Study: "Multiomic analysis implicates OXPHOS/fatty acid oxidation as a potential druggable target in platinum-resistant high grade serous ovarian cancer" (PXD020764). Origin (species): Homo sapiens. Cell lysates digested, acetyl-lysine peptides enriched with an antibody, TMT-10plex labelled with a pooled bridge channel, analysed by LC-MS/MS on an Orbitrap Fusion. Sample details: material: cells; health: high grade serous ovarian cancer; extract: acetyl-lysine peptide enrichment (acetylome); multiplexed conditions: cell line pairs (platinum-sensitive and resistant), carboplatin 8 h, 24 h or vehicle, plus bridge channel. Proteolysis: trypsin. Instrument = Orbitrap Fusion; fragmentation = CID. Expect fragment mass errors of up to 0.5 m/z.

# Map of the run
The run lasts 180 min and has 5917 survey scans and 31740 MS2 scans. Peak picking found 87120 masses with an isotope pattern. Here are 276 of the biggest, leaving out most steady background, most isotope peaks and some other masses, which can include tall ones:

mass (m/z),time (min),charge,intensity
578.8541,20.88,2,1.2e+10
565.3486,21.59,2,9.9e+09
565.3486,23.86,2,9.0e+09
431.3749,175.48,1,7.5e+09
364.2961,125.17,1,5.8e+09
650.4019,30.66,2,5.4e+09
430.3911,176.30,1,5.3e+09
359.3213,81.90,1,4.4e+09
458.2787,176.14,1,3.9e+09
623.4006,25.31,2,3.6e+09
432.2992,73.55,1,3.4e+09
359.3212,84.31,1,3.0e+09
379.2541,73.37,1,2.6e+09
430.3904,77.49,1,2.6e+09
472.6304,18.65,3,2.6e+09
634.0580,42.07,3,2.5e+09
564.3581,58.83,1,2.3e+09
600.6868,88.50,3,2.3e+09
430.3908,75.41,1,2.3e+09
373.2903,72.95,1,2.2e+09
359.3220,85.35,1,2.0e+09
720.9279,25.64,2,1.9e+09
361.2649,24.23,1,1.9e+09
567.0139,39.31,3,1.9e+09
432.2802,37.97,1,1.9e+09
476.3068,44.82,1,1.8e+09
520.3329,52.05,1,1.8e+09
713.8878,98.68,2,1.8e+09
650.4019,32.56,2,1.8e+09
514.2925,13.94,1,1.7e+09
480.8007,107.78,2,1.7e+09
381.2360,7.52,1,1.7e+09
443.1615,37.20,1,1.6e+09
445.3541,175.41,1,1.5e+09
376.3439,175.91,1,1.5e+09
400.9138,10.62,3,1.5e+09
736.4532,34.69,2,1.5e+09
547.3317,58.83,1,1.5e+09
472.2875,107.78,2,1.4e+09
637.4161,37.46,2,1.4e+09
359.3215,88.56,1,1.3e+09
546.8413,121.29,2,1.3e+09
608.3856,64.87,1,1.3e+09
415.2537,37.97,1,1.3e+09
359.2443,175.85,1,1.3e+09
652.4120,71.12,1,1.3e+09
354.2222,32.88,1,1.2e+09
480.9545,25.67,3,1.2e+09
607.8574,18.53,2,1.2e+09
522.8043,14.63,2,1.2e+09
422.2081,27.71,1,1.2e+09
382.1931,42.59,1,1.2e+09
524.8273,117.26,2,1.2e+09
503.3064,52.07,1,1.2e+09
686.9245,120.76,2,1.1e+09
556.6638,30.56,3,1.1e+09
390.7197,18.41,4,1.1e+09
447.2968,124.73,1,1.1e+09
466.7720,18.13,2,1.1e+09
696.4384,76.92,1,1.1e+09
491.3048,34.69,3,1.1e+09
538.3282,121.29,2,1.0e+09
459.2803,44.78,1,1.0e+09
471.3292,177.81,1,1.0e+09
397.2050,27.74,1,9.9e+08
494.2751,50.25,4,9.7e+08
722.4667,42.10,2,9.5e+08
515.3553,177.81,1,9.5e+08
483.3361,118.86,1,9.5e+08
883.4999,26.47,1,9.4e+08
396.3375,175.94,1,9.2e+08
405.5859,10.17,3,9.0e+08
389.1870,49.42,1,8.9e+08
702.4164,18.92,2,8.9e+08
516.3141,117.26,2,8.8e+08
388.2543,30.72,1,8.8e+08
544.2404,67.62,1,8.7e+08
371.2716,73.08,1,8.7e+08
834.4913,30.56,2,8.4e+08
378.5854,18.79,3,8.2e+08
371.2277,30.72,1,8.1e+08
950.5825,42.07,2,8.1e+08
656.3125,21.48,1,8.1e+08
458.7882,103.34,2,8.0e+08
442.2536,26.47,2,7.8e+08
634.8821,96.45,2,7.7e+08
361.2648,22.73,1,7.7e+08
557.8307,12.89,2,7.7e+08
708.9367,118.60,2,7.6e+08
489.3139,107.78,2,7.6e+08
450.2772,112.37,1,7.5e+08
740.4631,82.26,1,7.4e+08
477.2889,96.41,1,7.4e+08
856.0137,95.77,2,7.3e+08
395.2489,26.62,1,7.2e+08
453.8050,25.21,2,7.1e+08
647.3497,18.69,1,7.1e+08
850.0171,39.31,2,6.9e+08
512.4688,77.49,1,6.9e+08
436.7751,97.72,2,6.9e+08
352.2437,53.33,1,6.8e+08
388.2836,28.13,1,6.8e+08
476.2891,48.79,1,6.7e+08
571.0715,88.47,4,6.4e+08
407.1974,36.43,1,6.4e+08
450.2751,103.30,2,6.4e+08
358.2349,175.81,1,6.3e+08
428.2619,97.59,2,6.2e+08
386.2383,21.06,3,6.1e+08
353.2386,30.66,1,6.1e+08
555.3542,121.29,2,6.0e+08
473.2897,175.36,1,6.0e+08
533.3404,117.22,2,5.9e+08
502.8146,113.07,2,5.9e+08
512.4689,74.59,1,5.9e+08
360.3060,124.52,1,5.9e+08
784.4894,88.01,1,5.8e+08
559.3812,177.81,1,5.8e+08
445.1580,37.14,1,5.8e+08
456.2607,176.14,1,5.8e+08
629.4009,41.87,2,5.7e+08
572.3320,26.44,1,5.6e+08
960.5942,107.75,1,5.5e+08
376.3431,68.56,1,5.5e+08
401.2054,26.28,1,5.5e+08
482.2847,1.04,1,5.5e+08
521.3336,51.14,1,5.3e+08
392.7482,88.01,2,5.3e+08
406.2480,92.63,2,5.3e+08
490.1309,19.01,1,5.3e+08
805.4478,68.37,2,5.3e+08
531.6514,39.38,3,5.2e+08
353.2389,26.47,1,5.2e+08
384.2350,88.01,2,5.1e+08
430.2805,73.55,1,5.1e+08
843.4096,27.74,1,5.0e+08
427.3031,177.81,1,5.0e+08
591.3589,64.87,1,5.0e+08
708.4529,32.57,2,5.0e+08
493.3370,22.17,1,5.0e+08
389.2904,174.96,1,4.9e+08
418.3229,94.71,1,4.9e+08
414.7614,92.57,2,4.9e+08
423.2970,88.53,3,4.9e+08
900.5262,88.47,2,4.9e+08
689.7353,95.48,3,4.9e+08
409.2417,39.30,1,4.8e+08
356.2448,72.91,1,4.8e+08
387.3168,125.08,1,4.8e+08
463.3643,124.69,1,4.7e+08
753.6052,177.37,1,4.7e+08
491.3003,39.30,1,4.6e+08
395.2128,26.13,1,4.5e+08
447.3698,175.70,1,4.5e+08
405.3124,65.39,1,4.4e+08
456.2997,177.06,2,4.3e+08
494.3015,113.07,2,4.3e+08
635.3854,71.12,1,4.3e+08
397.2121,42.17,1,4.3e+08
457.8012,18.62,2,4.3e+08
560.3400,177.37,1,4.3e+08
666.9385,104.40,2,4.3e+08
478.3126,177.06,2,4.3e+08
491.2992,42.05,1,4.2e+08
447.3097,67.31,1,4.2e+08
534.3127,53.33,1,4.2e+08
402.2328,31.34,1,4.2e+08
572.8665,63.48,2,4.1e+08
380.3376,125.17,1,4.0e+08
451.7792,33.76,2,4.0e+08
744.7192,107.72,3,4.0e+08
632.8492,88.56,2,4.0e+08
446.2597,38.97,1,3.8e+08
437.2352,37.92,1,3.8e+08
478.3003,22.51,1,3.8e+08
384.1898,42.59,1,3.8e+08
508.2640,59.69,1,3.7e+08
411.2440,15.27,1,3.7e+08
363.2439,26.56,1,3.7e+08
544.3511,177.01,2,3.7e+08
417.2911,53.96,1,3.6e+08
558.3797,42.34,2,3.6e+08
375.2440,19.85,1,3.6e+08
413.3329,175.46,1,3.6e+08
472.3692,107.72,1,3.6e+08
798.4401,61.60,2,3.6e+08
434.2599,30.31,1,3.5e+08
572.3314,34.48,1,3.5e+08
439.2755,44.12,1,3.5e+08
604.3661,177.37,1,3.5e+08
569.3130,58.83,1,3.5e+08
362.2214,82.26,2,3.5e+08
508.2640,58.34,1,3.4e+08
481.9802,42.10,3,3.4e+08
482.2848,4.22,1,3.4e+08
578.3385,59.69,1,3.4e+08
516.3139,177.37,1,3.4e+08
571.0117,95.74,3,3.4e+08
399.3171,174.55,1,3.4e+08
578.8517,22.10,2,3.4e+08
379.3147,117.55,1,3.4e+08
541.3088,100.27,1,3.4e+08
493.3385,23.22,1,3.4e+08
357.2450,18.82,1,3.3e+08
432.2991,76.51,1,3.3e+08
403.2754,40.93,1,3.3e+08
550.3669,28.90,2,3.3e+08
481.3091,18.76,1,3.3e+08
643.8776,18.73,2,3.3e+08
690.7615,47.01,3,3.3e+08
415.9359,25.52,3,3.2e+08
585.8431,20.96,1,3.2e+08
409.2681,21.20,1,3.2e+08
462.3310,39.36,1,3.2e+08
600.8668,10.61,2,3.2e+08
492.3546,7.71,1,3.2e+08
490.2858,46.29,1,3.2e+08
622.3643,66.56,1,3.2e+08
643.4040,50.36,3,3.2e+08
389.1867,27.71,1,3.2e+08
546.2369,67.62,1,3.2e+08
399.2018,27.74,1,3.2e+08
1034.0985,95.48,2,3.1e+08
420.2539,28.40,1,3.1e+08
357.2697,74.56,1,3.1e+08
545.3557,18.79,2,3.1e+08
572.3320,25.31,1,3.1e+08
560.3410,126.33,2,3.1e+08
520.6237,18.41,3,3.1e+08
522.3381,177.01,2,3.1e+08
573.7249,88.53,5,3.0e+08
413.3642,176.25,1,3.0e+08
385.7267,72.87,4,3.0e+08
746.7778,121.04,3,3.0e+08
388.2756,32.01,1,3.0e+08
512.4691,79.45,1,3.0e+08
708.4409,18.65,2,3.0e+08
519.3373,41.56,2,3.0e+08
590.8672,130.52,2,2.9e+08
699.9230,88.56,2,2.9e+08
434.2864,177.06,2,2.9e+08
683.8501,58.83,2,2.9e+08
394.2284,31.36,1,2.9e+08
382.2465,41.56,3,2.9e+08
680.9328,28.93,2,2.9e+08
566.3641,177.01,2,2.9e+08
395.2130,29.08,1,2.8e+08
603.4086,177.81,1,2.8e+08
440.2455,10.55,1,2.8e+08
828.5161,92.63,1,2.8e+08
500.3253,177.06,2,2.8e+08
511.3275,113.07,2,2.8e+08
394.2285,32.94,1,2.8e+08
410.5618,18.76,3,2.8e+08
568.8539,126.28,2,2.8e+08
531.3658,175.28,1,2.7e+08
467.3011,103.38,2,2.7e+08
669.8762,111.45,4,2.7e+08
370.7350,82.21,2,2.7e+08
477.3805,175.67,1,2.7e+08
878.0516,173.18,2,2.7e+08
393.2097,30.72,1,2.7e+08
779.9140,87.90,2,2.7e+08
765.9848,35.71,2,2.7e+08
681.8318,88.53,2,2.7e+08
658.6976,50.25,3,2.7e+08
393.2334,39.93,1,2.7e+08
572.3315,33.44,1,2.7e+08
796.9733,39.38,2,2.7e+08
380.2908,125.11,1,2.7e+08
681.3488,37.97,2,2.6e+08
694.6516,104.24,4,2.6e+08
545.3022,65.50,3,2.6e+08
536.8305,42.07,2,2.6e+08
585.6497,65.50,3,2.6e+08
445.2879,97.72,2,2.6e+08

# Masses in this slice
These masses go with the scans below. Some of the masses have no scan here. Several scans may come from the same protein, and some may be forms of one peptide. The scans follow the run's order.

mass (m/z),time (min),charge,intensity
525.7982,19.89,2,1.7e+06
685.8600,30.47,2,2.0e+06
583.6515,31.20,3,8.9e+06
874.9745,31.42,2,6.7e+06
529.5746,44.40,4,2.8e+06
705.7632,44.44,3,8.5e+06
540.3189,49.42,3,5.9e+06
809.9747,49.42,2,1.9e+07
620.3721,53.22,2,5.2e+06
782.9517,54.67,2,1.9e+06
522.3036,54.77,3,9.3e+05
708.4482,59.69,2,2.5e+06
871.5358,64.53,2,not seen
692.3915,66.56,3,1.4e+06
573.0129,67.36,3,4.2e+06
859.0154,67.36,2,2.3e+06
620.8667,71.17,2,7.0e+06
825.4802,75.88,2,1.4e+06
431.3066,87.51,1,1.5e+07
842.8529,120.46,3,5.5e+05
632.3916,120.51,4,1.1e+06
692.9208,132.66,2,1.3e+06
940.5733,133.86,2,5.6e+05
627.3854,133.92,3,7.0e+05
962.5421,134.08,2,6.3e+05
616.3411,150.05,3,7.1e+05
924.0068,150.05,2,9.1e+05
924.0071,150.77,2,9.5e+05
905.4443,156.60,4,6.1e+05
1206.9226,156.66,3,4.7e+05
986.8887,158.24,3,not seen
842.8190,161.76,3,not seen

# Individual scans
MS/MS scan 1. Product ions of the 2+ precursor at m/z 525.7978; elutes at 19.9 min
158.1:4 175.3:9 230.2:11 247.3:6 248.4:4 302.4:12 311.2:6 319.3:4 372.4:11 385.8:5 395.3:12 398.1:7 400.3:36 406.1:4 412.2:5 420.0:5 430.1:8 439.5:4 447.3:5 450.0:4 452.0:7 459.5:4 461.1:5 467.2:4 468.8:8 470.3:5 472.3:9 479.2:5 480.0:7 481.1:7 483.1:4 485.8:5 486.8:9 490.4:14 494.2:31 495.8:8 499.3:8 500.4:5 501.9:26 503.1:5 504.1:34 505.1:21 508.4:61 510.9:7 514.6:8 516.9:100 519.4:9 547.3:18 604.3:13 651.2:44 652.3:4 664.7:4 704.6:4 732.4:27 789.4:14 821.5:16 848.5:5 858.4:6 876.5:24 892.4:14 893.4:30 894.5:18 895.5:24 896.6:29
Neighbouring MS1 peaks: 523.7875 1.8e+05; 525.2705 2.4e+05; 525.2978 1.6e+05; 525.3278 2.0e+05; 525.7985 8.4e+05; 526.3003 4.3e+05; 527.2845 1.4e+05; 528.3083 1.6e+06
Peptide: [TMT6plex]-K[Acetyl]FGQGSR
Confidence in the match: 85%
Alternative assignments: something else - 15%
Protein: Small ribosomal subunit protein uS14 (RPS29, P62273)
Fragment matches:
516.9	p-H2O++
651.2	y(6)+
400.3	b(1)+
504.1	y(5)+
732.4	b(4)+
876.5	b(6)+
547.3	b(2)+
789.4	b(5)+
604.3	b(3)+
395.3	b(5)++
372.4	a(1)+
519.4	a(2)+
858.4	b(6)-H2O+
447.3	y(4)+
848.5	a(6)+
319.3	y(3)+
158.1	y(1)-NH3+
652.3	y(6)+ 13C

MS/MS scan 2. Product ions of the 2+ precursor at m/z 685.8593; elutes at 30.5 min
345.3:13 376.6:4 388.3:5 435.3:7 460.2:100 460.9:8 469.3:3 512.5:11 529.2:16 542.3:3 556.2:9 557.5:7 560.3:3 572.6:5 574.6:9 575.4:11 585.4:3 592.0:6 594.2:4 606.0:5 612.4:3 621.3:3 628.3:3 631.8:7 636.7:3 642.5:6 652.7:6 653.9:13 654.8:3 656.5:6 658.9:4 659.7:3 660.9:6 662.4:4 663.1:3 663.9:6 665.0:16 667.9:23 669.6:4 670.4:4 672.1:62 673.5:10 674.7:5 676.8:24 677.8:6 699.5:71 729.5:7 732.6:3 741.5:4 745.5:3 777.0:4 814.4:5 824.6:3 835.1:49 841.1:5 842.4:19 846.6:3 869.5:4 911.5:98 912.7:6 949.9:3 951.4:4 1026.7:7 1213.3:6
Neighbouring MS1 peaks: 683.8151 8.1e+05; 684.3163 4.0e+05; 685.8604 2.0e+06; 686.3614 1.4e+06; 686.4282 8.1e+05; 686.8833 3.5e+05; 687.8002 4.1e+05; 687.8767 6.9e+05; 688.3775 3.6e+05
Peptide: [TMT6plex]-DDPDGIPSK[Acetyl]R
Confidence in the match: 99%
Protein: Zinc finger MIZ domain-containing protein 1 (ZMIZ1, Q9ULJ6)
Fragment matches:
460.2	b(2)+
911.5	y(8)+
699.5	y(6)+
672.1	b(4)+
676.8	p-H2O++
842.4	b(6)+
529.2	y(4)+ or a(3)+
345.3	b(1)+ or y(2)+
729.5	b(5)+
557.5	b(3)+
642.5	y(5)+

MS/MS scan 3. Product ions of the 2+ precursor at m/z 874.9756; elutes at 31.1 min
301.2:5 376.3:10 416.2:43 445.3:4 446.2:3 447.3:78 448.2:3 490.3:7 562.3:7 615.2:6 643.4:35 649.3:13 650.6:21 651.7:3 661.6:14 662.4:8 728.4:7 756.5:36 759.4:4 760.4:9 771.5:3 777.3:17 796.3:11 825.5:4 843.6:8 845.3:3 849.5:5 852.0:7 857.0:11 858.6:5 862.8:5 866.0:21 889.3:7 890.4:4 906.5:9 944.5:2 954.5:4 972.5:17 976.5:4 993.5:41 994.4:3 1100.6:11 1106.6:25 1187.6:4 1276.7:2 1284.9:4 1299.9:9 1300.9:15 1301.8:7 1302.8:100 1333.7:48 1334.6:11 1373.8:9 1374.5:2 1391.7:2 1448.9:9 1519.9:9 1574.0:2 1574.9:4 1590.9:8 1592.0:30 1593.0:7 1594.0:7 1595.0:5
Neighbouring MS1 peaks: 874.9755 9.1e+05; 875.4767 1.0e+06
Peptide: [TMT6plex]-ADGK[Acetyl]ISEQSDAK[TMT6plex]
Confidence in the match: 99%
Protein: ATP synthase F(1) complex subunit alpha, mitochondrial (ATP5F1A, P25705)
Fragment matches:
447.3	y(2)+
1333.7	y(10)+
416.2	b(2)+
993.5	y(7)+
756.5	b(5)+
643.4	b(4)+
1106.6	y(8)+
866.0	p-H2O++
972.5	b(7)+
777.3	y(5)+
649.3	y(4)+
1100.6	b(8)+
1334.6	y(10)+ 13C
376.3	y(1)+
1373.8	b(11)+
1448.9	y(11)+
906.5	y(6)+
760.4	y(5)-NH3+
843.6	b(6)+
728.4	a(5)+
562.3	y(3)+
301.2	b(1)+
825.5	b(6)-H2O+
759.4	y(5)-H2O+
976.5	y(7)-NH3+
445.3	a(3)+
1187.6	b(9)+
954.5	b(7)-H2O+
994.4	y(7)+ 13C
448.2	y(2)+ 13C
944.5	a(7)+
1276.7	y(9)+

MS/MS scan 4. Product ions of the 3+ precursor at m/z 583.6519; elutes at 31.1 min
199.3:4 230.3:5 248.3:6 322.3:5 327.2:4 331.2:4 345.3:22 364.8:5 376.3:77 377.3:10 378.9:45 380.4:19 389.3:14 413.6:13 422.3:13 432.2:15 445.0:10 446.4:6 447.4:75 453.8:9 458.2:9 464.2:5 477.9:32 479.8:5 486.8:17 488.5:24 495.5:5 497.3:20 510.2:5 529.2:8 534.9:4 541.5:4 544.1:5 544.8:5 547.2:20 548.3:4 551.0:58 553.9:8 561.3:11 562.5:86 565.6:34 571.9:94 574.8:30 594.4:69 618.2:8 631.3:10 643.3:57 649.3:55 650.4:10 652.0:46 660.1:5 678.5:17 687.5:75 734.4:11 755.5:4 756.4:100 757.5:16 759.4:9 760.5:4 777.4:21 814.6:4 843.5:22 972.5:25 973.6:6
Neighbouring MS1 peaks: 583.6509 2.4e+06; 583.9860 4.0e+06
The same neutral mass as scan 3, at another charge and at about the same time. The peaks in common include that scan's b(5)+, b(6)+, b(7)+, y(1)+, y(2)+, y(3)+, y(4)+ and y(5)+.
Peptide: [TMT6plex]-ADGK[Acetyl]ISEQSDAK[TMT6plex]
Confidence in the match: 99%
Protein: ATP synthase F(1) complex subunit alpha, mitochondrial (ATP5F1A, P25705)
Fragment matches:
756.4	b(5)+
562.5	y(3)+
376.3	y(1)+
447.4	y(2)+
687.5	b(11)++
594.4	b(9)++
551.0	b(8)++
643.3	b(4)+
649.3	y(4)+
652.0	b(10)++
378.9	b(5)++
972.5	b(7)+
843.5	b(6)+
777.4	y(5)+
497.3	y(7)++
486.8	b(7)++
678.5	b(11)-H2O++
757.5	b(5)+ 13C
389.3	y(5)++
422.3	b(6)++
377.3	y(1)+ 13C
631.3	y(4)-H2O+
650.4	y(4)+ 13C
453.8	y(6)++
759.4	y(5)-H2O+
553.9	y(8)++
973.6	b(7)+ 13C
322.3	b(4)++

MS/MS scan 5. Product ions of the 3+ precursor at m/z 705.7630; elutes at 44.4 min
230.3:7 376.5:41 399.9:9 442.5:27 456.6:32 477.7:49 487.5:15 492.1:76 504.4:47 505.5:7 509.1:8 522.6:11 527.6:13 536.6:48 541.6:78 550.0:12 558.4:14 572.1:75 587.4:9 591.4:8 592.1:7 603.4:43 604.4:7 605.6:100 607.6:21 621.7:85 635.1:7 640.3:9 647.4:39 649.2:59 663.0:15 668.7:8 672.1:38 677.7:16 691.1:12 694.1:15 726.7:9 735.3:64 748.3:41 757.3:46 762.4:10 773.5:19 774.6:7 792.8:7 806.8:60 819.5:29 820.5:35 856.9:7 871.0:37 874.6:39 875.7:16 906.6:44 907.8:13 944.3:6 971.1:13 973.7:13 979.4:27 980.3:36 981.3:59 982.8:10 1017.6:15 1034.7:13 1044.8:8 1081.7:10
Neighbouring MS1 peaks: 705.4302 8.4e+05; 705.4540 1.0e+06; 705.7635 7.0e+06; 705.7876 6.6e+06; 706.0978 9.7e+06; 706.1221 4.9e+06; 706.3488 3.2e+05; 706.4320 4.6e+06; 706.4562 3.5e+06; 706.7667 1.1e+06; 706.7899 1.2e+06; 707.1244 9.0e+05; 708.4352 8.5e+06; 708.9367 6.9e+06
Peptide: [TMT6plex]-K[TMT6plex]GPGLAVQSGDK[Acetyl]TK[TMT6plex]
Confidence in the match: 99%
Protein: RNA-binding protein 14 (RBM14, Q96PK6)
Fragment matches:
605.6	b(8)++
541.6	b(7)++
492.1	b(6)++
735.3	b(11)++
649.2	b(9)++
906.6	y(6)+
376.5	y(1)+
647.4	y(3)+
871.0	b(13)++
456.6	b(5)++
819.5	y(5)+
677.7	b(10)++
1017.6	y(7)-NH3+
558.4	y(8)-H2O++
907.8	y(6)+ 13C
1034.7	y(7)+
982.8	b(6)+
762.4	y(4)+
1081.7	b(7)+
399.9	b(4)++
587.4	b(1)+
509.1	y(7)-H2O++

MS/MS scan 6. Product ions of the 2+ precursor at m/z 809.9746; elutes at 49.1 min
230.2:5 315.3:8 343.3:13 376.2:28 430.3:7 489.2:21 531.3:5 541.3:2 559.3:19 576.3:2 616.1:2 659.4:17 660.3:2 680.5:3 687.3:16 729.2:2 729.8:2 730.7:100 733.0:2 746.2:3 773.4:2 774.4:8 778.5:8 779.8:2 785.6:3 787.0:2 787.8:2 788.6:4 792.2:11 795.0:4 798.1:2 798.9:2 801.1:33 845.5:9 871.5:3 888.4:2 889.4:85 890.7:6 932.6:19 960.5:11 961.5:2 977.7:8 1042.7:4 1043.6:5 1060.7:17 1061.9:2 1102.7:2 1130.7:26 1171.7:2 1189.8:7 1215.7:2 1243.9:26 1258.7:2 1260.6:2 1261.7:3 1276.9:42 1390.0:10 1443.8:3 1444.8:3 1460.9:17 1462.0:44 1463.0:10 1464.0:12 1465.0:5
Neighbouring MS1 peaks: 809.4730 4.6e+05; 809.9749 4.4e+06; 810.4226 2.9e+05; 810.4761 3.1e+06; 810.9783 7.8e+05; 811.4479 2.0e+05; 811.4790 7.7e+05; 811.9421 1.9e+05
Peptide: [TMT6plex]-ISEQSDAK[Acetyl]LK[TMT6plex]
Confidence in the match: 99%
Protein: ATP synthase F(1) complex subunit alpha, mitochondrial (ATP5F1A, P25705)
Fragment matches:
730.7	y(4)+
889.4	b(6)+
1276.9	y(9)+
801.1	p-H2O++
376.2	y(1)+
1130.7	b(8)+
1243.9	b(9)+
489.2	y(2)+
932.6	y(6)+
559.3	b(3)+
1060.7	y(7)+
659.4	y(3)+ or a(4)+
687.3	b(4)+
343.3	b(1)+
960.5	b(7)+
845.5	y(5)+
774.4	b(5)+
315.3	a(1)+
1189.8	y(8)+
430.3	b(2)+
531.3	a(3)+
1043.6	y(7)-NH3+
1042.7	y(7)-H2O+
871.5	b(6)-H2O+
1171.7	y(8)-H2O+
1258.7	y(9)-H2O+
961.5	b(7)+ 13C

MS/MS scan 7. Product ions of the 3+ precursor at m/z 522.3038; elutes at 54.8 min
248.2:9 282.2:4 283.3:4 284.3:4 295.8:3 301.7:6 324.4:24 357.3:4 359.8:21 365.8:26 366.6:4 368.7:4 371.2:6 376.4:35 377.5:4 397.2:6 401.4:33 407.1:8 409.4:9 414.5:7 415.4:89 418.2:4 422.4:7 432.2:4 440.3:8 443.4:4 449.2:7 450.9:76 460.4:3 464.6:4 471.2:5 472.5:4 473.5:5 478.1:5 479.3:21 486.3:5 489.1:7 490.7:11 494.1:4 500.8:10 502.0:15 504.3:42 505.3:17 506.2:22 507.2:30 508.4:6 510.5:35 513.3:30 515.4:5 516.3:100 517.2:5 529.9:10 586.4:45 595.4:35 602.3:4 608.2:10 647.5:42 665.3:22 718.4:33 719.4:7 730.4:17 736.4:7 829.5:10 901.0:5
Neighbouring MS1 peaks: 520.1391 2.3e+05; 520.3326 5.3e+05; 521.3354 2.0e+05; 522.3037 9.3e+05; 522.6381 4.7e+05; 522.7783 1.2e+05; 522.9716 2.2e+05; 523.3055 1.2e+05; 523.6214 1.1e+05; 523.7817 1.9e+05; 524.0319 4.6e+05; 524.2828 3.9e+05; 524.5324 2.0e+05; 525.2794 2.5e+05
Peptide: [TMT6plex]-AMK[Acetyl]QVAGTMK[TMT6plex]
Confidence in the match: 99%
Protein: ATP synthase F(1) complex subunit alpha, mitochondrial (ATP5F1A, P25705)
Fragment matches:
516.3	p-H2O+++
415.4	b(5)++
450.9	b(6)++
586.4	b(9)-H2O++
376.4	y(1)+
595.4	b(9)++
507.2	y(2)+
365.8	b(4)++
665.3	y(4)+
479.3	b(7)++
359.8	y(5)-H2O++
730.4	b(4)+
529.9	b(8)++
829.5	b(5)+
409.4	y(6)-H2O++
736.4	y(5)+
508.4	y(2)+ 13C
432.2	b(2)+
418.2	y(6)++
602.3	b(3)+
368.7	y(5)++
377.5	y(1)+ 13C

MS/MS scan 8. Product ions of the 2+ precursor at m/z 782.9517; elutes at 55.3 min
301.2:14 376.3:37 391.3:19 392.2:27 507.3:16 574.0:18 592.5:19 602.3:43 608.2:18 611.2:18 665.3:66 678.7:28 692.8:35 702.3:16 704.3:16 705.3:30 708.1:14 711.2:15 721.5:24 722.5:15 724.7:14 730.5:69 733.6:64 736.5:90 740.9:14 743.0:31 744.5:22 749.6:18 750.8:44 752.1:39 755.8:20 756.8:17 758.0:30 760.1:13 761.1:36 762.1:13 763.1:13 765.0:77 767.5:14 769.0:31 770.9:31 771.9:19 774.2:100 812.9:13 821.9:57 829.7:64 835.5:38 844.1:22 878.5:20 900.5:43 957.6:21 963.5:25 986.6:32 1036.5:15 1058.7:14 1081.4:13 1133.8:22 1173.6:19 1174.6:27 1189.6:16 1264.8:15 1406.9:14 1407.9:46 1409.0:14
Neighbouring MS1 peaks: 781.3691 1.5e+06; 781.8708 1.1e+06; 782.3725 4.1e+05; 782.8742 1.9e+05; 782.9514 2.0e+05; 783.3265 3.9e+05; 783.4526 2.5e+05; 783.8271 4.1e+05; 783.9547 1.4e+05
Same neutral mass as scan 7, in a different charge state. Recurring here: scan 7's b(3)+, b(4)+, b(5)+, y(1)+, y(2)+, y(4)+ and y(5)+.
Peptide: [TMT6plex]-AMK[Acetyl]QVAGTMK[TMT6plex]
Confidence in the match: 99%
Protein: ATP synthase F(1) complex subunit alpha, mitochondrial (ATP5F1A, P25705)
Fragment matches:
774.2	p-H2O++
736.5	y(5)+
730.5	b(4)+
665.3	y(4)+
829.7	b(5)+
602.3	b(3)+
900.5	b(6)+
835.5	y(6)+
376.3	y(1)+
963.5	y(7)+
1133.8	y(8)+
957.6	b(7)+
608.2	y(3)+
1189.6	b(9)+
507.3	y(2)+
1264.8	y(9)+
301.2	b(1)+
1058.7	b(8)+

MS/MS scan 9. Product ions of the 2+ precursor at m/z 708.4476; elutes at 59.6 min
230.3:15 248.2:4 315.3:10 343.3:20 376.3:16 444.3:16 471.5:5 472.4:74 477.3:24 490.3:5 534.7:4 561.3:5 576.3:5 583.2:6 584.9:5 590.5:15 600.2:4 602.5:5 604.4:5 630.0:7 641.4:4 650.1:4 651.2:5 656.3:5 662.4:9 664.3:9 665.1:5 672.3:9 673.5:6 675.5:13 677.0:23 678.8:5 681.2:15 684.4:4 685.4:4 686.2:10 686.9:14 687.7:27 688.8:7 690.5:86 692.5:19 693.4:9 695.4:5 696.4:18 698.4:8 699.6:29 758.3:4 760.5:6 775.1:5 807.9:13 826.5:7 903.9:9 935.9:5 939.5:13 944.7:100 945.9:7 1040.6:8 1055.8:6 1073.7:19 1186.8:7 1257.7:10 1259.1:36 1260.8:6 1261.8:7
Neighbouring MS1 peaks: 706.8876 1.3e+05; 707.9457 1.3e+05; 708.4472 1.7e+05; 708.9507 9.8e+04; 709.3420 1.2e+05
Peptide: [TMT6plex]-LEPSK[Acetyl]ITK[TMT6plex]
Confidence in the match: 99%
Protein: ATP synthase F(1) complex subunit alpha, mitochondrial (ATP5F1A, P25705)
Fragment matches:
944.7	y(6)+
472.4	b(2)+
699.6	p-H2O++
477.3	y(2)+
343.3	b(1)+
1073.7	y(7)+
376.3	y(1)+
444.3	a(2)+
590.5	y(3)+
939.5	b(6)+
315.3	a(1)+
1040.6	b(7)+
945.9	y(6)+ 13C
826.5	b(5)+
1055.8	y(7)-H2O+
760.5	y(4)+
656.3	b(4)+

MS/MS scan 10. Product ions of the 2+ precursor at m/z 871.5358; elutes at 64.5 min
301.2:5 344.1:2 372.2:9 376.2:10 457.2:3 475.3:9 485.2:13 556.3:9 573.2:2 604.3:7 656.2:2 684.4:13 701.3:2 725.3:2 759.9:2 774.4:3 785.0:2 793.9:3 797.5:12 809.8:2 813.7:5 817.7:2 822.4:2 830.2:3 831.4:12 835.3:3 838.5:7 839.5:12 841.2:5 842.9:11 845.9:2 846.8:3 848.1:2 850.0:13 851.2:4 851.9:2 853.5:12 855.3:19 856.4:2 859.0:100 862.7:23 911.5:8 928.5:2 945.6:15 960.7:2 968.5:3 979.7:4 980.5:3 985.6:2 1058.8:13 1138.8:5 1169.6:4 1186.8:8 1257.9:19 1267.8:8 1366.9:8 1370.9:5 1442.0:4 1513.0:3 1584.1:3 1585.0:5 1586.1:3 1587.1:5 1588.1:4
Peptide: [TMT6plex]-AAIAQLNGK[Acetyl]EVK[TMT6plex]
Confidence in the match: 99%
Protein: RNA-binding protein 14 (RBM14, Q96PK6)
Fragment matches:
862.7	p-H2O++
1257.9	y(9)+
945.6	y(6)+
684.4	b(5)+
485.2	b(3)+
1058.8	y(7)+
831.4	y(5)+
797.5	b(6)+
376.2	y(1)+
372.2	b(2)+
475.3	y(2)+
556.3	b(4)+
1186.8	y(8)+
1366.9	b(11)+
911.5	b(7)+
1267.8	b(10)+
604.3	y(3)+
1138.8	b(9)+
1370.9	y(10)+
301.2	b(1)+
1442.0	y(11)+
1169.6	y(8)-NH3+
774.4	y(4)+
968.5	b(8)+
928.5	y(6)-NH3+
344.1	a(2)+

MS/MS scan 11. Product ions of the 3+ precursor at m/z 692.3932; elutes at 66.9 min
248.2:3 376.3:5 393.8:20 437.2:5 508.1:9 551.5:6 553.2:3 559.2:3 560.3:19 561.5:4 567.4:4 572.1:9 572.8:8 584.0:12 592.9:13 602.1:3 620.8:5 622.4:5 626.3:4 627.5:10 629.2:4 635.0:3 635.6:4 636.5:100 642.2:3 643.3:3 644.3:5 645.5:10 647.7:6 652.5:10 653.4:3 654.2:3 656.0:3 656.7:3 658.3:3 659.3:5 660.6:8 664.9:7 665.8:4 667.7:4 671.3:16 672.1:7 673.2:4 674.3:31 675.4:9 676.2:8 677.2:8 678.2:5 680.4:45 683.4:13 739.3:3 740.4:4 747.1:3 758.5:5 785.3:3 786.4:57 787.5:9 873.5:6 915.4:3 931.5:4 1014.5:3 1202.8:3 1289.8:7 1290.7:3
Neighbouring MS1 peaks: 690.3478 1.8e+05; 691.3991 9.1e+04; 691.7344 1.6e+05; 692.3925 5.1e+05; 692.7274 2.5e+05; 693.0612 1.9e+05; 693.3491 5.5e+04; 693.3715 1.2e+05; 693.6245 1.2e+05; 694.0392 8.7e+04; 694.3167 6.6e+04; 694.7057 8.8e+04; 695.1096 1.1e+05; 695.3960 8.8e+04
Peptide: [TMT6plex]-SVLK[Acetyl]SVESTSPEPSK[TMT6plex]
Confidence in the match: 99%
Protein: Protein SON (SON, P18583)
Fragment matches:
636.5	b(10)-H2O++ or y(10)-H2O++
786.4	y(5)+ or b(5)+
393.8	b(5)++ or y(5)++
560.3	y(3)+
671.3	y(4)-H2O+
592.9	b(9)-H2O++
645.5	y(10)++ or b(10)++
508.1	b(7)++
873.5	y(6)+
551.5	b(8)++
376.3	y(1)+
561.5	y(3)+ 13C
602.1	b(9)++
1014.5	b(7)+
1202.8	b(9)+

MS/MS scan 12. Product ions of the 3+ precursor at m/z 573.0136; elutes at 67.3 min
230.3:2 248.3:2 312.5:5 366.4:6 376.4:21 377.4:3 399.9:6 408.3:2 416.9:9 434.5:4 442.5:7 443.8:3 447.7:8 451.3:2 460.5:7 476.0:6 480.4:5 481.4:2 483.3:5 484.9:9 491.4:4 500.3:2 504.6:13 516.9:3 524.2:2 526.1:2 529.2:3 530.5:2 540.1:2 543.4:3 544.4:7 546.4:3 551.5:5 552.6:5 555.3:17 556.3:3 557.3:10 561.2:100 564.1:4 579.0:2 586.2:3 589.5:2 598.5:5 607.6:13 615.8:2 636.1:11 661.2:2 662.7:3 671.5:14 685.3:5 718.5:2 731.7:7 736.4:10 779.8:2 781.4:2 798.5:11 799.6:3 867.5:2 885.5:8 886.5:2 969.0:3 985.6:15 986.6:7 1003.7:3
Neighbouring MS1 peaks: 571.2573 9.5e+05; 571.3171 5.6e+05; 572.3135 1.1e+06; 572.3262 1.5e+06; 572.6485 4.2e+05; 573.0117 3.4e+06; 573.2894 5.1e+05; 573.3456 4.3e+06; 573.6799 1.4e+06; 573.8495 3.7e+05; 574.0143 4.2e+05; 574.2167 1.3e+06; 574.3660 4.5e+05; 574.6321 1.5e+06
Peptide: [TMT6plex]-INVELSTK[Acetyl]GQK[TMT6plex]
Confidence in the match: 99%
Protein: RNA-binding protein 14 (RBM14, Q96PK6)
Fragment matches:
561.2	y(3)+
376.4	y(1)+
671.5	b(10)++
607.6	b(9)++
504.6	y(2)+
798.5	b(5)+
484.9	b(7)-H2O++
416.9	y(5)++
885.5	b(6)+
731.7	y(4)+
544.4	y(3)-NH3+
460.5	y(6)++
399.9	b(5)++
685.3	b(4)+
543.4	y(3)-H2O+
516.9	y(7)++
377.4	y(1)+ 13C
799.6	b(5)+ 13C
579.0	b(8)++
886.5	b(6)+ 13C

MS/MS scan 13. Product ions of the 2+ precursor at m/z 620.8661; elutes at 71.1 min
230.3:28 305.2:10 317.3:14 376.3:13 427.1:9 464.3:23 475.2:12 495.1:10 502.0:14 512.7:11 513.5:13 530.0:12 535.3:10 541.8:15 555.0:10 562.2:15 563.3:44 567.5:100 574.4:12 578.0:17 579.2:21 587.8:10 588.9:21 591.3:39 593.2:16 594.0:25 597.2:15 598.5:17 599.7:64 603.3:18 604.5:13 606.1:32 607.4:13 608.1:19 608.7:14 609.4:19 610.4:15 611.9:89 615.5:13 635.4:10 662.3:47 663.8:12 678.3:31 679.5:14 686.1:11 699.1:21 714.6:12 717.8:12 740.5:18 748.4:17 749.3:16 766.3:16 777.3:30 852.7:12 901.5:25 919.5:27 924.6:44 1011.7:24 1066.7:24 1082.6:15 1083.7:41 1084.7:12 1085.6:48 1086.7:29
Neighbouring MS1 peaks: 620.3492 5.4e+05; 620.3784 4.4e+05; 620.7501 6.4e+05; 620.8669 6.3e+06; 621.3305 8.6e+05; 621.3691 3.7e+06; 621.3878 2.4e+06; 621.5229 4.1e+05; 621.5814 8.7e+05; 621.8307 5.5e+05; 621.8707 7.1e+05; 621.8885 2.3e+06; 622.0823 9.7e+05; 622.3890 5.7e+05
Peptide: [TMT6plex]-SFVVSK[Acetyl]FR
Confidence in the match: 99%
Protein: Protein SON (SON, P18583)
Fragment matches:
611.9	p-H2O++
662.3	b(4)+
924.6	y(7)+
563.3	b(3)+
678.3	y(5)+
777.3	y(6)+
919.5	b(6)+
901.5	b(6)-H2O+
1066.7	b(7)+
464.3	b(2)+
579.2	y(4)+
317.3	b(1)+
679.5	y(5)+ 13C
475.2	y(3)-NH3+
305.2	y(2)-NH3+
535.3	a(3)+

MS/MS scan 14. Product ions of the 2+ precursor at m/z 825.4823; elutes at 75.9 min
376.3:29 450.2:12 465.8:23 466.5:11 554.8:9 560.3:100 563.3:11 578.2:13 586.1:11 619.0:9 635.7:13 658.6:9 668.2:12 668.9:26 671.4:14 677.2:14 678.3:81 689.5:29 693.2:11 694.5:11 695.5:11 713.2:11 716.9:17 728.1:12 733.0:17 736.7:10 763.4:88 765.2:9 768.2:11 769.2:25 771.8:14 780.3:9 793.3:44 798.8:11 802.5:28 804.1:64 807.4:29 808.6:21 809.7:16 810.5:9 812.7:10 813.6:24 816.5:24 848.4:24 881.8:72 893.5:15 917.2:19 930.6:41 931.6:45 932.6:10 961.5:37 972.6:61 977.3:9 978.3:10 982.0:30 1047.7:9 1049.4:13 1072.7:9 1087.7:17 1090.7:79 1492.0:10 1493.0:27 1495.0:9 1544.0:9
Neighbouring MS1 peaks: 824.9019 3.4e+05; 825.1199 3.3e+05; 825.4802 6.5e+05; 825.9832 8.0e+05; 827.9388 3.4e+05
Peptide: [TMT6plex]-GYLDK[Acetyl]LEPSK[TMT6plex]
Confidence in the match: 99%
Protein: ATP synthase F(1) complex subunit alpha, mitochondrial (ATP5F1A, P25705)
Fragment matches:
560.3	y(3)+
678.3	b(4)+
1090.7	b(7)+
972.6	y(6)+
961.5	b(6)+
689.5	y(4)+
376.3	y(1)+
802.5	y(5)+
848.4	b(5)+
816.5	p-H2O++
1087.7	y(7)+
671.4	y(4)-H2O+
450.2	b(2)+
563.3	b(3)+

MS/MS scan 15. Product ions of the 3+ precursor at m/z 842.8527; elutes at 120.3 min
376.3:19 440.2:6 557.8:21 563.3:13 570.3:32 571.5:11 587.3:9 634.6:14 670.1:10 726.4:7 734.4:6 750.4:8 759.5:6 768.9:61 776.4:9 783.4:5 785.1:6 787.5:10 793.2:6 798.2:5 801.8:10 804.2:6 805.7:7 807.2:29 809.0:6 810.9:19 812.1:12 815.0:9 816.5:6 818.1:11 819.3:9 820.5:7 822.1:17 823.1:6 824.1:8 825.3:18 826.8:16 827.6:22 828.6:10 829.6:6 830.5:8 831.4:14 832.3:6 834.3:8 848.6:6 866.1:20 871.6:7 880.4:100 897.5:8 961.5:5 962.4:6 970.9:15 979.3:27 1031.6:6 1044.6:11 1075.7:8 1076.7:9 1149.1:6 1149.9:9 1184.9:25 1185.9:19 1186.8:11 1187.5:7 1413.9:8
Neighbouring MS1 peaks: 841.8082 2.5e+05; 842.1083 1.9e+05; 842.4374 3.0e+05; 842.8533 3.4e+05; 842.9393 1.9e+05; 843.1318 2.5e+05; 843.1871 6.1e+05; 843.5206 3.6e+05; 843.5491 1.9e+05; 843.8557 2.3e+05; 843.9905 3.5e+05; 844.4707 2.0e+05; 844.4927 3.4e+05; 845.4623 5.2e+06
Peptide: [TMT6plex]-PIFFNLNIAAAK[TMT6plex]PTPPK[TMT6plex]
Confidence in the match: 99%
Protein: Protein SON (SON, P18583)
Fragment matches:
880.4	b(12)++
768.9	y(5)+
570.3	y(3)+
979.3	b(14)++
376.3	y(1)+
970.9	y(14)++
634.6	y(8)++
571.5	y(3)+ 13C
1044.6	y(15)++
670.1	y(9)++
587.3	b(3)+
1075.7	b(7)+
750.4	y(5)-H2O+
897.5	y(13)++
830.5	b(5)-H2O+
726.4	y(10)++
440.2	b(2)+
848.6	b(5)+
783.4	y(11)++

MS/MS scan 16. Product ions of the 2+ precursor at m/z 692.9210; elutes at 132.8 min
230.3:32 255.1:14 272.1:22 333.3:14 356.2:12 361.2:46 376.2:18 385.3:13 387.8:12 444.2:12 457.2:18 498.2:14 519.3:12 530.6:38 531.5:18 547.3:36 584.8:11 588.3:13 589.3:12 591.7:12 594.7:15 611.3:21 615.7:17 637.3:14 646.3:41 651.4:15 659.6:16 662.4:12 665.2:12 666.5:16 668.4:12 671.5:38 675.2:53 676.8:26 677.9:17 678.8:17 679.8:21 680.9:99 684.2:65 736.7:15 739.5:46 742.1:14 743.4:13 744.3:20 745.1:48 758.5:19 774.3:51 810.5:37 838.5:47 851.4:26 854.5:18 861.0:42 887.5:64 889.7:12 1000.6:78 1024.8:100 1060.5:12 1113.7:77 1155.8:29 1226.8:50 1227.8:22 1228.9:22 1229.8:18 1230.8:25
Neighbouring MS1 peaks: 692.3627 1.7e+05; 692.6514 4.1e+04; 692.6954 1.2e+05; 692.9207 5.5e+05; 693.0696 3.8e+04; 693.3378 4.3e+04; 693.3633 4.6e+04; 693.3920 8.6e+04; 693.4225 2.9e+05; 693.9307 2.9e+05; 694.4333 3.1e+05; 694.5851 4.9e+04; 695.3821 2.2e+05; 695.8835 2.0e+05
Peptide: [TMT6plex]-MWVQLLIPR
Confidence in the match: 99%
Protein: Proteasome activator complex subunit 3 (PSME3, P61289)
Fragment matches:
1024.8	y(8)+
1000.6	b(6)+
1113.7	b(7)+
684.2	p-H2O++
887.5	b(5)+
774.3	b(4)+
838.5	y(7)+
739.5	y(6)+
361.2	b(1)+
646.3	b(3)+
547.3	b(2)+
272.1	y(2)+
611.3	y(5)+
498.2	y(4)+
255.1	y(2)-NH3+
333.3	a(1)+
385.3	y(3)+
519.3	a(2)+

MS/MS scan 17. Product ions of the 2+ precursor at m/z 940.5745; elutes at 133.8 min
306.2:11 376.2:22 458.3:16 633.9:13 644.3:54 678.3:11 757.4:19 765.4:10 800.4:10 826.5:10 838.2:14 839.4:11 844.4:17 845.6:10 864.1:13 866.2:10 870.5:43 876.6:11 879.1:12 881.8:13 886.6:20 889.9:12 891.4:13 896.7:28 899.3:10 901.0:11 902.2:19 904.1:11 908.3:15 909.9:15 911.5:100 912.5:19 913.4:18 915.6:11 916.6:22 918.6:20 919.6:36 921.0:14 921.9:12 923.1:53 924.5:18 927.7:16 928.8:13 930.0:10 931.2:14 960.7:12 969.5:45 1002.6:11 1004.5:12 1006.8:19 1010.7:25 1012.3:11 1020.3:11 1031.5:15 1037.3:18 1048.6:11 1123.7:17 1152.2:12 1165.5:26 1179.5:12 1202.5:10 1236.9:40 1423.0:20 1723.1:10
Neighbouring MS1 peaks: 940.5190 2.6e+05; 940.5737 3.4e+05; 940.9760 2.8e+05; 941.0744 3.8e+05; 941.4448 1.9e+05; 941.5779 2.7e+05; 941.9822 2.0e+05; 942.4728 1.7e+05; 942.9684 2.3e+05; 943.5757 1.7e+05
Peptide: [TMT6plex]-LDADLLVPASVK[Acetyl]VLR
Confidence in the match: 90%
Protein: PH-interacting protein (PHIP, Q8WWQ0)
Fragment matches:
911.5	y(8)+
644.3	b(4)+
969.5	b(7)+
870.5	b(6)+
1236.9	y(11)+
1010.7	y(9)+
1423.0	y(13)+
912.5	y(8)+ 13C
757.4	b(5)+
1123.7	y(10)+
458.3	b(2)+
1048.6	b(8)-H2O+

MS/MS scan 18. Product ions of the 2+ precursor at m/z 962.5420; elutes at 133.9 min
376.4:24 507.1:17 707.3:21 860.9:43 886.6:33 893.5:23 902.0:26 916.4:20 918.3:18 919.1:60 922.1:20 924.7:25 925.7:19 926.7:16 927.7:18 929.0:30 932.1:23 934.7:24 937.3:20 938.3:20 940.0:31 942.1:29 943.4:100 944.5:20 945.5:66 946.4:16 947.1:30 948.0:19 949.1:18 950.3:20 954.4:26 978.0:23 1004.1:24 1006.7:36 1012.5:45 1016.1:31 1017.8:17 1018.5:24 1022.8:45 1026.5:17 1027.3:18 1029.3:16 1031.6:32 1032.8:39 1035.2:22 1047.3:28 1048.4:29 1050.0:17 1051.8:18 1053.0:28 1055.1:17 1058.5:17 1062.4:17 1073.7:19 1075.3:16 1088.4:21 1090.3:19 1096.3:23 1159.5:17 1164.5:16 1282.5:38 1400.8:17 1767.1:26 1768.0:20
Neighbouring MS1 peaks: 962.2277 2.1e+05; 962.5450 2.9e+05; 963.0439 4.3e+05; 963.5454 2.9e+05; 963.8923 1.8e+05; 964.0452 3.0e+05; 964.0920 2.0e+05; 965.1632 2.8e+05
Peptide: [TMT6plex]-PNYSLNLWSIMK[TMT6plex]
Confidence in the match: 60%
Alternative assignments: something else - 40%
Protein: Oxysterol-binding protein 1 (OSBP, P22059) (or a close relative), if the peptide is right
Fragment matches:
1006.7	y(6)+
1031.6	b(7)+
376.4	y(1)+
893.5	y(5)+
707.3	y(4)+
507.1	y(2)+
1400.8	b(10)-NH3+

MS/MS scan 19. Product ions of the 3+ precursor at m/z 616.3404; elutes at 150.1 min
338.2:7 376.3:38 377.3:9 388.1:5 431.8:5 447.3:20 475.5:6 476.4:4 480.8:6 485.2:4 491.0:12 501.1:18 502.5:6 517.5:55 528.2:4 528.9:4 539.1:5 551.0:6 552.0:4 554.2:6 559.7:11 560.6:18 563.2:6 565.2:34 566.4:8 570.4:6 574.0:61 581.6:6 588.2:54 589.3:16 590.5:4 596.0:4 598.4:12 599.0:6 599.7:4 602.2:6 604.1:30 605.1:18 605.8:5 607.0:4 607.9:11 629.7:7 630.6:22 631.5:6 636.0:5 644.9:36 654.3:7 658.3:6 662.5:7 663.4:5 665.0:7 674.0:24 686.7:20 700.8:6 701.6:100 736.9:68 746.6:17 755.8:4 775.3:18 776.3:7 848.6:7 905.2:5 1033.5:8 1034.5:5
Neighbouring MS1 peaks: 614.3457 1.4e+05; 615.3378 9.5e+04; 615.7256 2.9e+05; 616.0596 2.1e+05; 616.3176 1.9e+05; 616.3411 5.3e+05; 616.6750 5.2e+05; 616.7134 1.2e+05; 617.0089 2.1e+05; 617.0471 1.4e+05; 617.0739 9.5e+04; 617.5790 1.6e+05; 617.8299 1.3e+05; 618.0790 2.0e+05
Peptide: [TMT6plex]-WFVLSNGLLSYYR
Confidence in the match: 99%
Protein: Oxysterol-binding protein 1 (OSBP, P22059)
Fragment matches:
701.6	y(5)+
574.0	b(8)++
517.5	b(7)++
588.2	y(4)+
674.0	b(10)++
630.6	b(9)++
501.1	y(3)+
775.3	b(4)+
746.6	b(11)-H2O++
589.3	y(4)+ 13C
1033.5	b(7)+
662.5	b(3)+
338.2	y(2)+
776.3	b(4)+ 13C
563.2	b(2)+
1034.5	b(7)+ 13C

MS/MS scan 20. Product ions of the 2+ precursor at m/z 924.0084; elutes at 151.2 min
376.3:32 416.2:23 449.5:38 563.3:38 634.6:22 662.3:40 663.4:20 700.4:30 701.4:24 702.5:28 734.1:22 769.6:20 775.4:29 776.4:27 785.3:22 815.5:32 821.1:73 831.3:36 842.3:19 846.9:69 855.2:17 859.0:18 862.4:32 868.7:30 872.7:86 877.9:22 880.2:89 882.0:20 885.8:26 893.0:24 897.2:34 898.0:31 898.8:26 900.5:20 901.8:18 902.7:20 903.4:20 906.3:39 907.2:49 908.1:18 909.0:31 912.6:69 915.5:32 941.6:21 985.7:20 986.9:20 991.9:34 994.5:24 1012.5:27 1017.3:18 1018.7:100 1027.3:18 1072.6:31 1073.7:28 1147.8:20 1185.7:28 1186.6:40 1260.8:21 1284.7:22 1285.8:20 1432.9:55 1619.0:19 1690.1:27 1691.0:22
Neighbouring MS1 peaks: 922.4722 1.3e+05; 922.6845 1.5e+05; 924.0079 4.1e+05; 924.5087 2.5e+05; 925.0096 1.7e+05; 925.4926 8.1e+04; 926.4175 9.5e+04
Same neutral mass as scan 19, at another charge. The peaks in common include scan 19's b(2)+, b(3)+ and b(4)+.
Peptide: [TMT6plex]-WFVLSNGLLSYYR
Confidence in the match: 90%
Protein: Oxysterol-binding protein 1 (OSBP, P22059)
Fragment matches:
662.3	b(3)+
563.3	b(2)+
862.4	b(5)+
1072.6	y(9)+
775.4	b(4)+
1185.7	y(10)+
416.2	b(1)+
1284.7	y(11)+
1285.8	y(11)+ 13C
663.4	b(3)+ 13C
985.7	y(8)+

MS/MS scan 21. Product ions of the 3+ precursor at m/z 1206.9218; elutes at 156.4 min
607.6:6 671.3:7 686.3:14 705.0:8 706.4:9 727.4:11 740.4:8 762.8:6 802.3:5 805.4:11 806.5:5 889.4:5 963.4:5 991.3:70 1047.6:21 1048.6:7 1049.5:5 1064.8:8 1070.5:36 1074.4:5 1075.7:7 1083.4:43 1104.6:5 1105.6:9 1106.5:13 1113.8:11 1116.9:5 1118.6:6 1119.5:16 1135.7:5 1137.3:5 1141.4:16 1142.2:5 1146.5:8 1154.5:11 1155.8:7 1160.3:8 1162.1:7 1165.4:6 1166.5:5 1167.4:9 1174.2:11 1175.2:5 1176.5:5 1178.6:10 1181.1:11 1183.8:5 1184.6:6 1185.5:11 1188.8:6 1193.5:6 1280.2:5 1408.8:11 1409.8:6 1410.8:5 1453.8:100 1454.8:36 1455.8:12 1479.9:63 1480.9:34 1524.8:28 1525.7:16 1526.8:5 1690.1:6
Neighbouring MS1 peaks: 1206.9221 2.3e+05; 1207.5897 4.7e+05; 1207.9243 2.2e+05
Peptide: [TMT6plex]-YTIVVSATASDAAPLQYLAPYSGC[Carbamidomethyl]SMGEYFR isolated at M+1
Confidence in the match: 90%
Protein: ATP synthase F(1) complex subunit alpha, mitochondrial (ATP5F1A, P25705)
Fragment matches:
1453.8	y(12)+
991.3	b(17)++
1479.9	b(13)+
1083.4	b(19)++
1070.5	y(18)++
1454.8	y(12)+ 13C
1480.9	b(13)+ 13C
1524.8	y(13)+
1047.6	b(18)++
1141.4	y(20)++
1525.7	y(13)+ 13C
1106.5	y(9)+
805.4	b(5)+
1408.8	b(12)+ or b(25)++
727.4	y(12)++
706.4	b(4)+
1105.6	y(19)++
705.0	b(12)++
1064.8	b(8)+
671.3	y(5)+
1193.5	y(10)+
607.6	b(3)+
1690.1	b(15)+
1135.7	b(9)+
806.5	b(5)+ 13C
1176.5	y(10)-NH3+
889.4	y(7)+
802.3	y(6)+

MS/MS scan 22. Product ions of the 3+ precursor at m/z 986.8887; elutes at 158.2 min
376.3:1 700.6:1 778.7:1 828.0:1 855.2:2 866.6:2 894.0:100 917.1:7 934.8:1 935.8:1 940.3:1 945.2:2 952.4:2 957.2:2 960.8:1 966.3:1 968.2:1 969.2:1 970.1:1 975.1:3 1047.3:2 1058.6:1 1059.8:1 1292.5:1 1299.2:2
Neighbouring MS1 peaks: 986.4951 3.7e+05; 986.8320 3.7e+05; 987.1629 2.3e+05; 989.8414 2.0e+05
Peptide: [TMT6plex]-GMSLNLEPDNVGVVVFGNDK[Acetyl]LIK[TMT6plex]
Confidence in the match: 60%
Alternative assignments: something else - 40%
Protein: ATP synthase F(1) complex subunit alpha, mitochondrial (ATP5F1A, P25705), if the peptide is right
Fragment matches: none

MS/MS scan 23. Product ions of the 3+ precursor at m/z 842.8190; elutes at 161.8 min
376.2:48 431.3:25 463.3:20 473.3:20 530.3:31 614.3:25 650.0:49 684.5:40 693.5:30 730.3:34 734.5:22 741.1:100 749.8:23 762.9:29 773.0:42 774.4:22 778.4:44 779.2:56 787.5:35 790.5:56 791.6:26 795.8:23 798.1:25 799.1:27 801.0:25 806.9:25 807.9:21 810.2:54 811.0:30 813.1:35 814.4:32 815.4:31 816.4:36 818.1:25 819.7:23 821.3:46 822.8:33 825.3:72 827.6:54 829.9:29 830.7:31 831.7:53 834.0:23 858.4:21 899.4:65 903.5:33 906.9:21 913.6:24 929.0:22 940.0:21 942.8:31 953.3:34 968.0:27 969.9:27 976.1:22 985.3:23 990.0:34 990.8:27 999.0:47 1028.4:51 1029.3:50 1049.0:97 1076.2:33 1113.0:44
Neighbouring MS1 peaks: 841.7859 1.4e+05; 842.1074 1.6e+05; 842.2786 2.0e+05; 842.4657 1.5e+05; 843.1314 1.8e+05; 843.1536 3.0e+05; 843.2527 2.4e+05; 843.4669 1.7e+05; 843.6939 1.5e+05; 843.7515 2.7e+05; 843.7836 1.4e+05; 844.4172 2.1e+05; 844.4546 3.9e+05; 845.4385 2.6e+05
Peptide: [TMT6plex]-AVHFGLPYLASLGIQSLVQQR
Confidence in the match: 99%
Protein: Anaphase-promoting complex subunit 5 (ANAPC5, Q9UJX4)
Fragment matches:
1049.0	b(18)++
899.4	b(15)++
1028.4	y(9)+
650.0	b(10)++ or y(12)++
999.0	b(17)++
778.4	b(13)++
684.5	b(4)+ or b(11)-H2O++
730.3	y(6)+
942.8	b(16)++
530.3	y(4)+
693.5	b(11)++
431.3	y(3)+
614.3	b(9)++
749.8	b(12)++
858.4	y(7)+

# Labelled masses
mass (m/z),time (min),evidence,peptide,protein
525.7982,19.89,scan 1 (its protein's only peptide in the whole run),[TMT6plex]-K[Acetyl]FGQGSR,RPS29 (rests on one peptide)
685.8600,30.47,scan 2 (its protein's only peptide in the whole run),[TMT6plex]-DDPDGIPSK[Acetyl]R,ZMIZ1 (rests on one peptide)
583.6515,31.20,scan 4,[TMT6plex]-ADGK[Acetyl]ISEQSDAK[TMT6plex],ATP5F1A
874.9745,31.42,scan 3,[TMT6plex]-ADGK[Acetyl]ISEQSDAK[TMT6plex],ATP5F1A
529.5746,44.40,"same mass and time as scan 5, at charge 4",[TMT6plex]-K[TMT6plex]GPGLAVQSGDK[Acetyl]TK[TMT6plex],RBM14
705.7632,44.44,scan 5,[TMT6plex]-K[TMT6plex]GPGLAVQSGDK[Acetyl]TK[TMT6plex],RBM14
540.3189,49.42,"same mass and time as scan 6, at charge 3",[TMT6plex]-ISEQSDAK[Acetyl]LK[TMT6plex],ATP5F1A
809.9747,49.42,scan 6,[TMT6plex]-ISEQSDAK[Acetyl]LK[TMT6plex],ATP5F1A
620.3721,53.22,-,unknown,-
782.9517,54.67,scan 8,[TMT6plex]-AMK[Acetyl]QVAGTMK[TMT6plex],ATP5F1A
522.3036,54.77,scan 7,[TMT6plex]-AMK[Acetyl]QVAGTMK[TMT6plex],ATP5F1A
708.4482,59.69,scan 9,[TMT6plex]-LEPSK[Acetyl]ITK[TMT6plex],ATP5F1A
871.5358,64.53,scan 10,[TMT6plex]-AAIAQLNGK[Acetyl]EVK[TMT6plex],RBM14
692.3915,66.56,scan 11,[TMT6plex]-SVLK[Acetyl]SVESTSPEPSK[TMT6plex],SON
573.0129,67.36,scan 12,[TMT6plex]-INVELSTK[Acetyl]GQK[TMT6plex],RBM14
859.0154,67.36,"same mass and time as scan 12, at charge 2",[TMT6plex]-INVELSTK[Acetyl]GQK[TMT6plex],RBM14
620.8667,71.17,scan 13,[TMT6plex]-SFVVSK[Acetyl]FR,SON
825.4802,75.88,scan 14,[TMT6plex]-GYLDK[Acetyl]LEPSK[TMT6plex],ATP5F1A
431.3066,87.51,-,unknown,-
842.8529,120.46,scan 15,[TMT6plex]-PIFFNLNIAAAK[TMT6plex]PTPPK[TMT6plex],SON
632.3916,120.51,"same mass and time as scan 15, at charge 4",[TMT6plex]-PIFFNLNIAAAK[TMT6plex]PTPPK[TMT6plex],SON
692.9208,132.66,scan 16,[TMT6plex]-MWVQLLIPR,PSME3
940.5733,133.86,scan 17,[TMT6plex]-LDADLLVPASVK[Acetyl]VLR,PHIP
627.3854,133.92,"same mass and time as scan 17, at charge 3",[TMT6plex]-LDADLLVPASVK[Acetyl]VLR,PHIP
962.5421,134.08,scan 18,[TMT6plex]-PNYSLNLWSIMK[TMT6plex] (uncertain),"OSBP (or a close relative), if the peptide is right"
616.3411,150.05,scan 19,[TMT6plex]-WFVLSNGLLSYYR,OSBP
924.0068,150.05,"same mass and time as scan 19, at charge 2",[TMT6plex]-WFVLSNGLLSYYR,OSBP
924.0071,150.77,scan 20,[TMT6plex]-WFVLSNGLLSYYR,OSBP
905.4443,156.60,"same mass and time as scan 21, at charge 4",[TMT6plex]-YTIVVSATASDAAPLQYLAPYSGC[Carbamidomethyl]SMGEYFR isolated at M+1,ATP5F1A
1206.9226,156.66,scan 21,[TMT6plex]-YTIVVSATASDAAPLQYLAPYSGC[Carbamidomethyl]SMGEYFR isolated at M+1,ATP5F1A
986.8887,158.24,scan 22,[TMT6plex]-GMSLNLEPDNVGVVVFGNDK[Acetyl]LIK[TMT6plex] (uncertain),"ATP5F1A, if the peptide is right"
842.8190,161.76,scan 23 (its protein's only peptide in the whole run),[TMT6plex]-AVHFGLPYLASLGIQSLVQQR,ANAPC5 (rests on one peptide)

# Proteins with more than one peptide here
- Scans 3, 4, 6, 7, 8, 9, 14 and 21: 6 peptides of ATP synthase F(1) complex subunit alpha, mitochondrial (ATP5F1A, P25705). These scans cover residues 271-301, 425-434, 494-506 and 528-541 of its 553 residues. Scan 22 may belong here too.
- Scans 5, 10 and 12: 3 peptides of RNA-binding protein 14 (RBM14, Q96PK6). These scans cover residues 127-138 and 142-166 of its 669 residues.
- Scans 11, 13 and 15: 3 peptides of Protein SON (SON, P18583). These scans cover residues 11-18, 274-288 and 2150-2166 of its 2426 residues.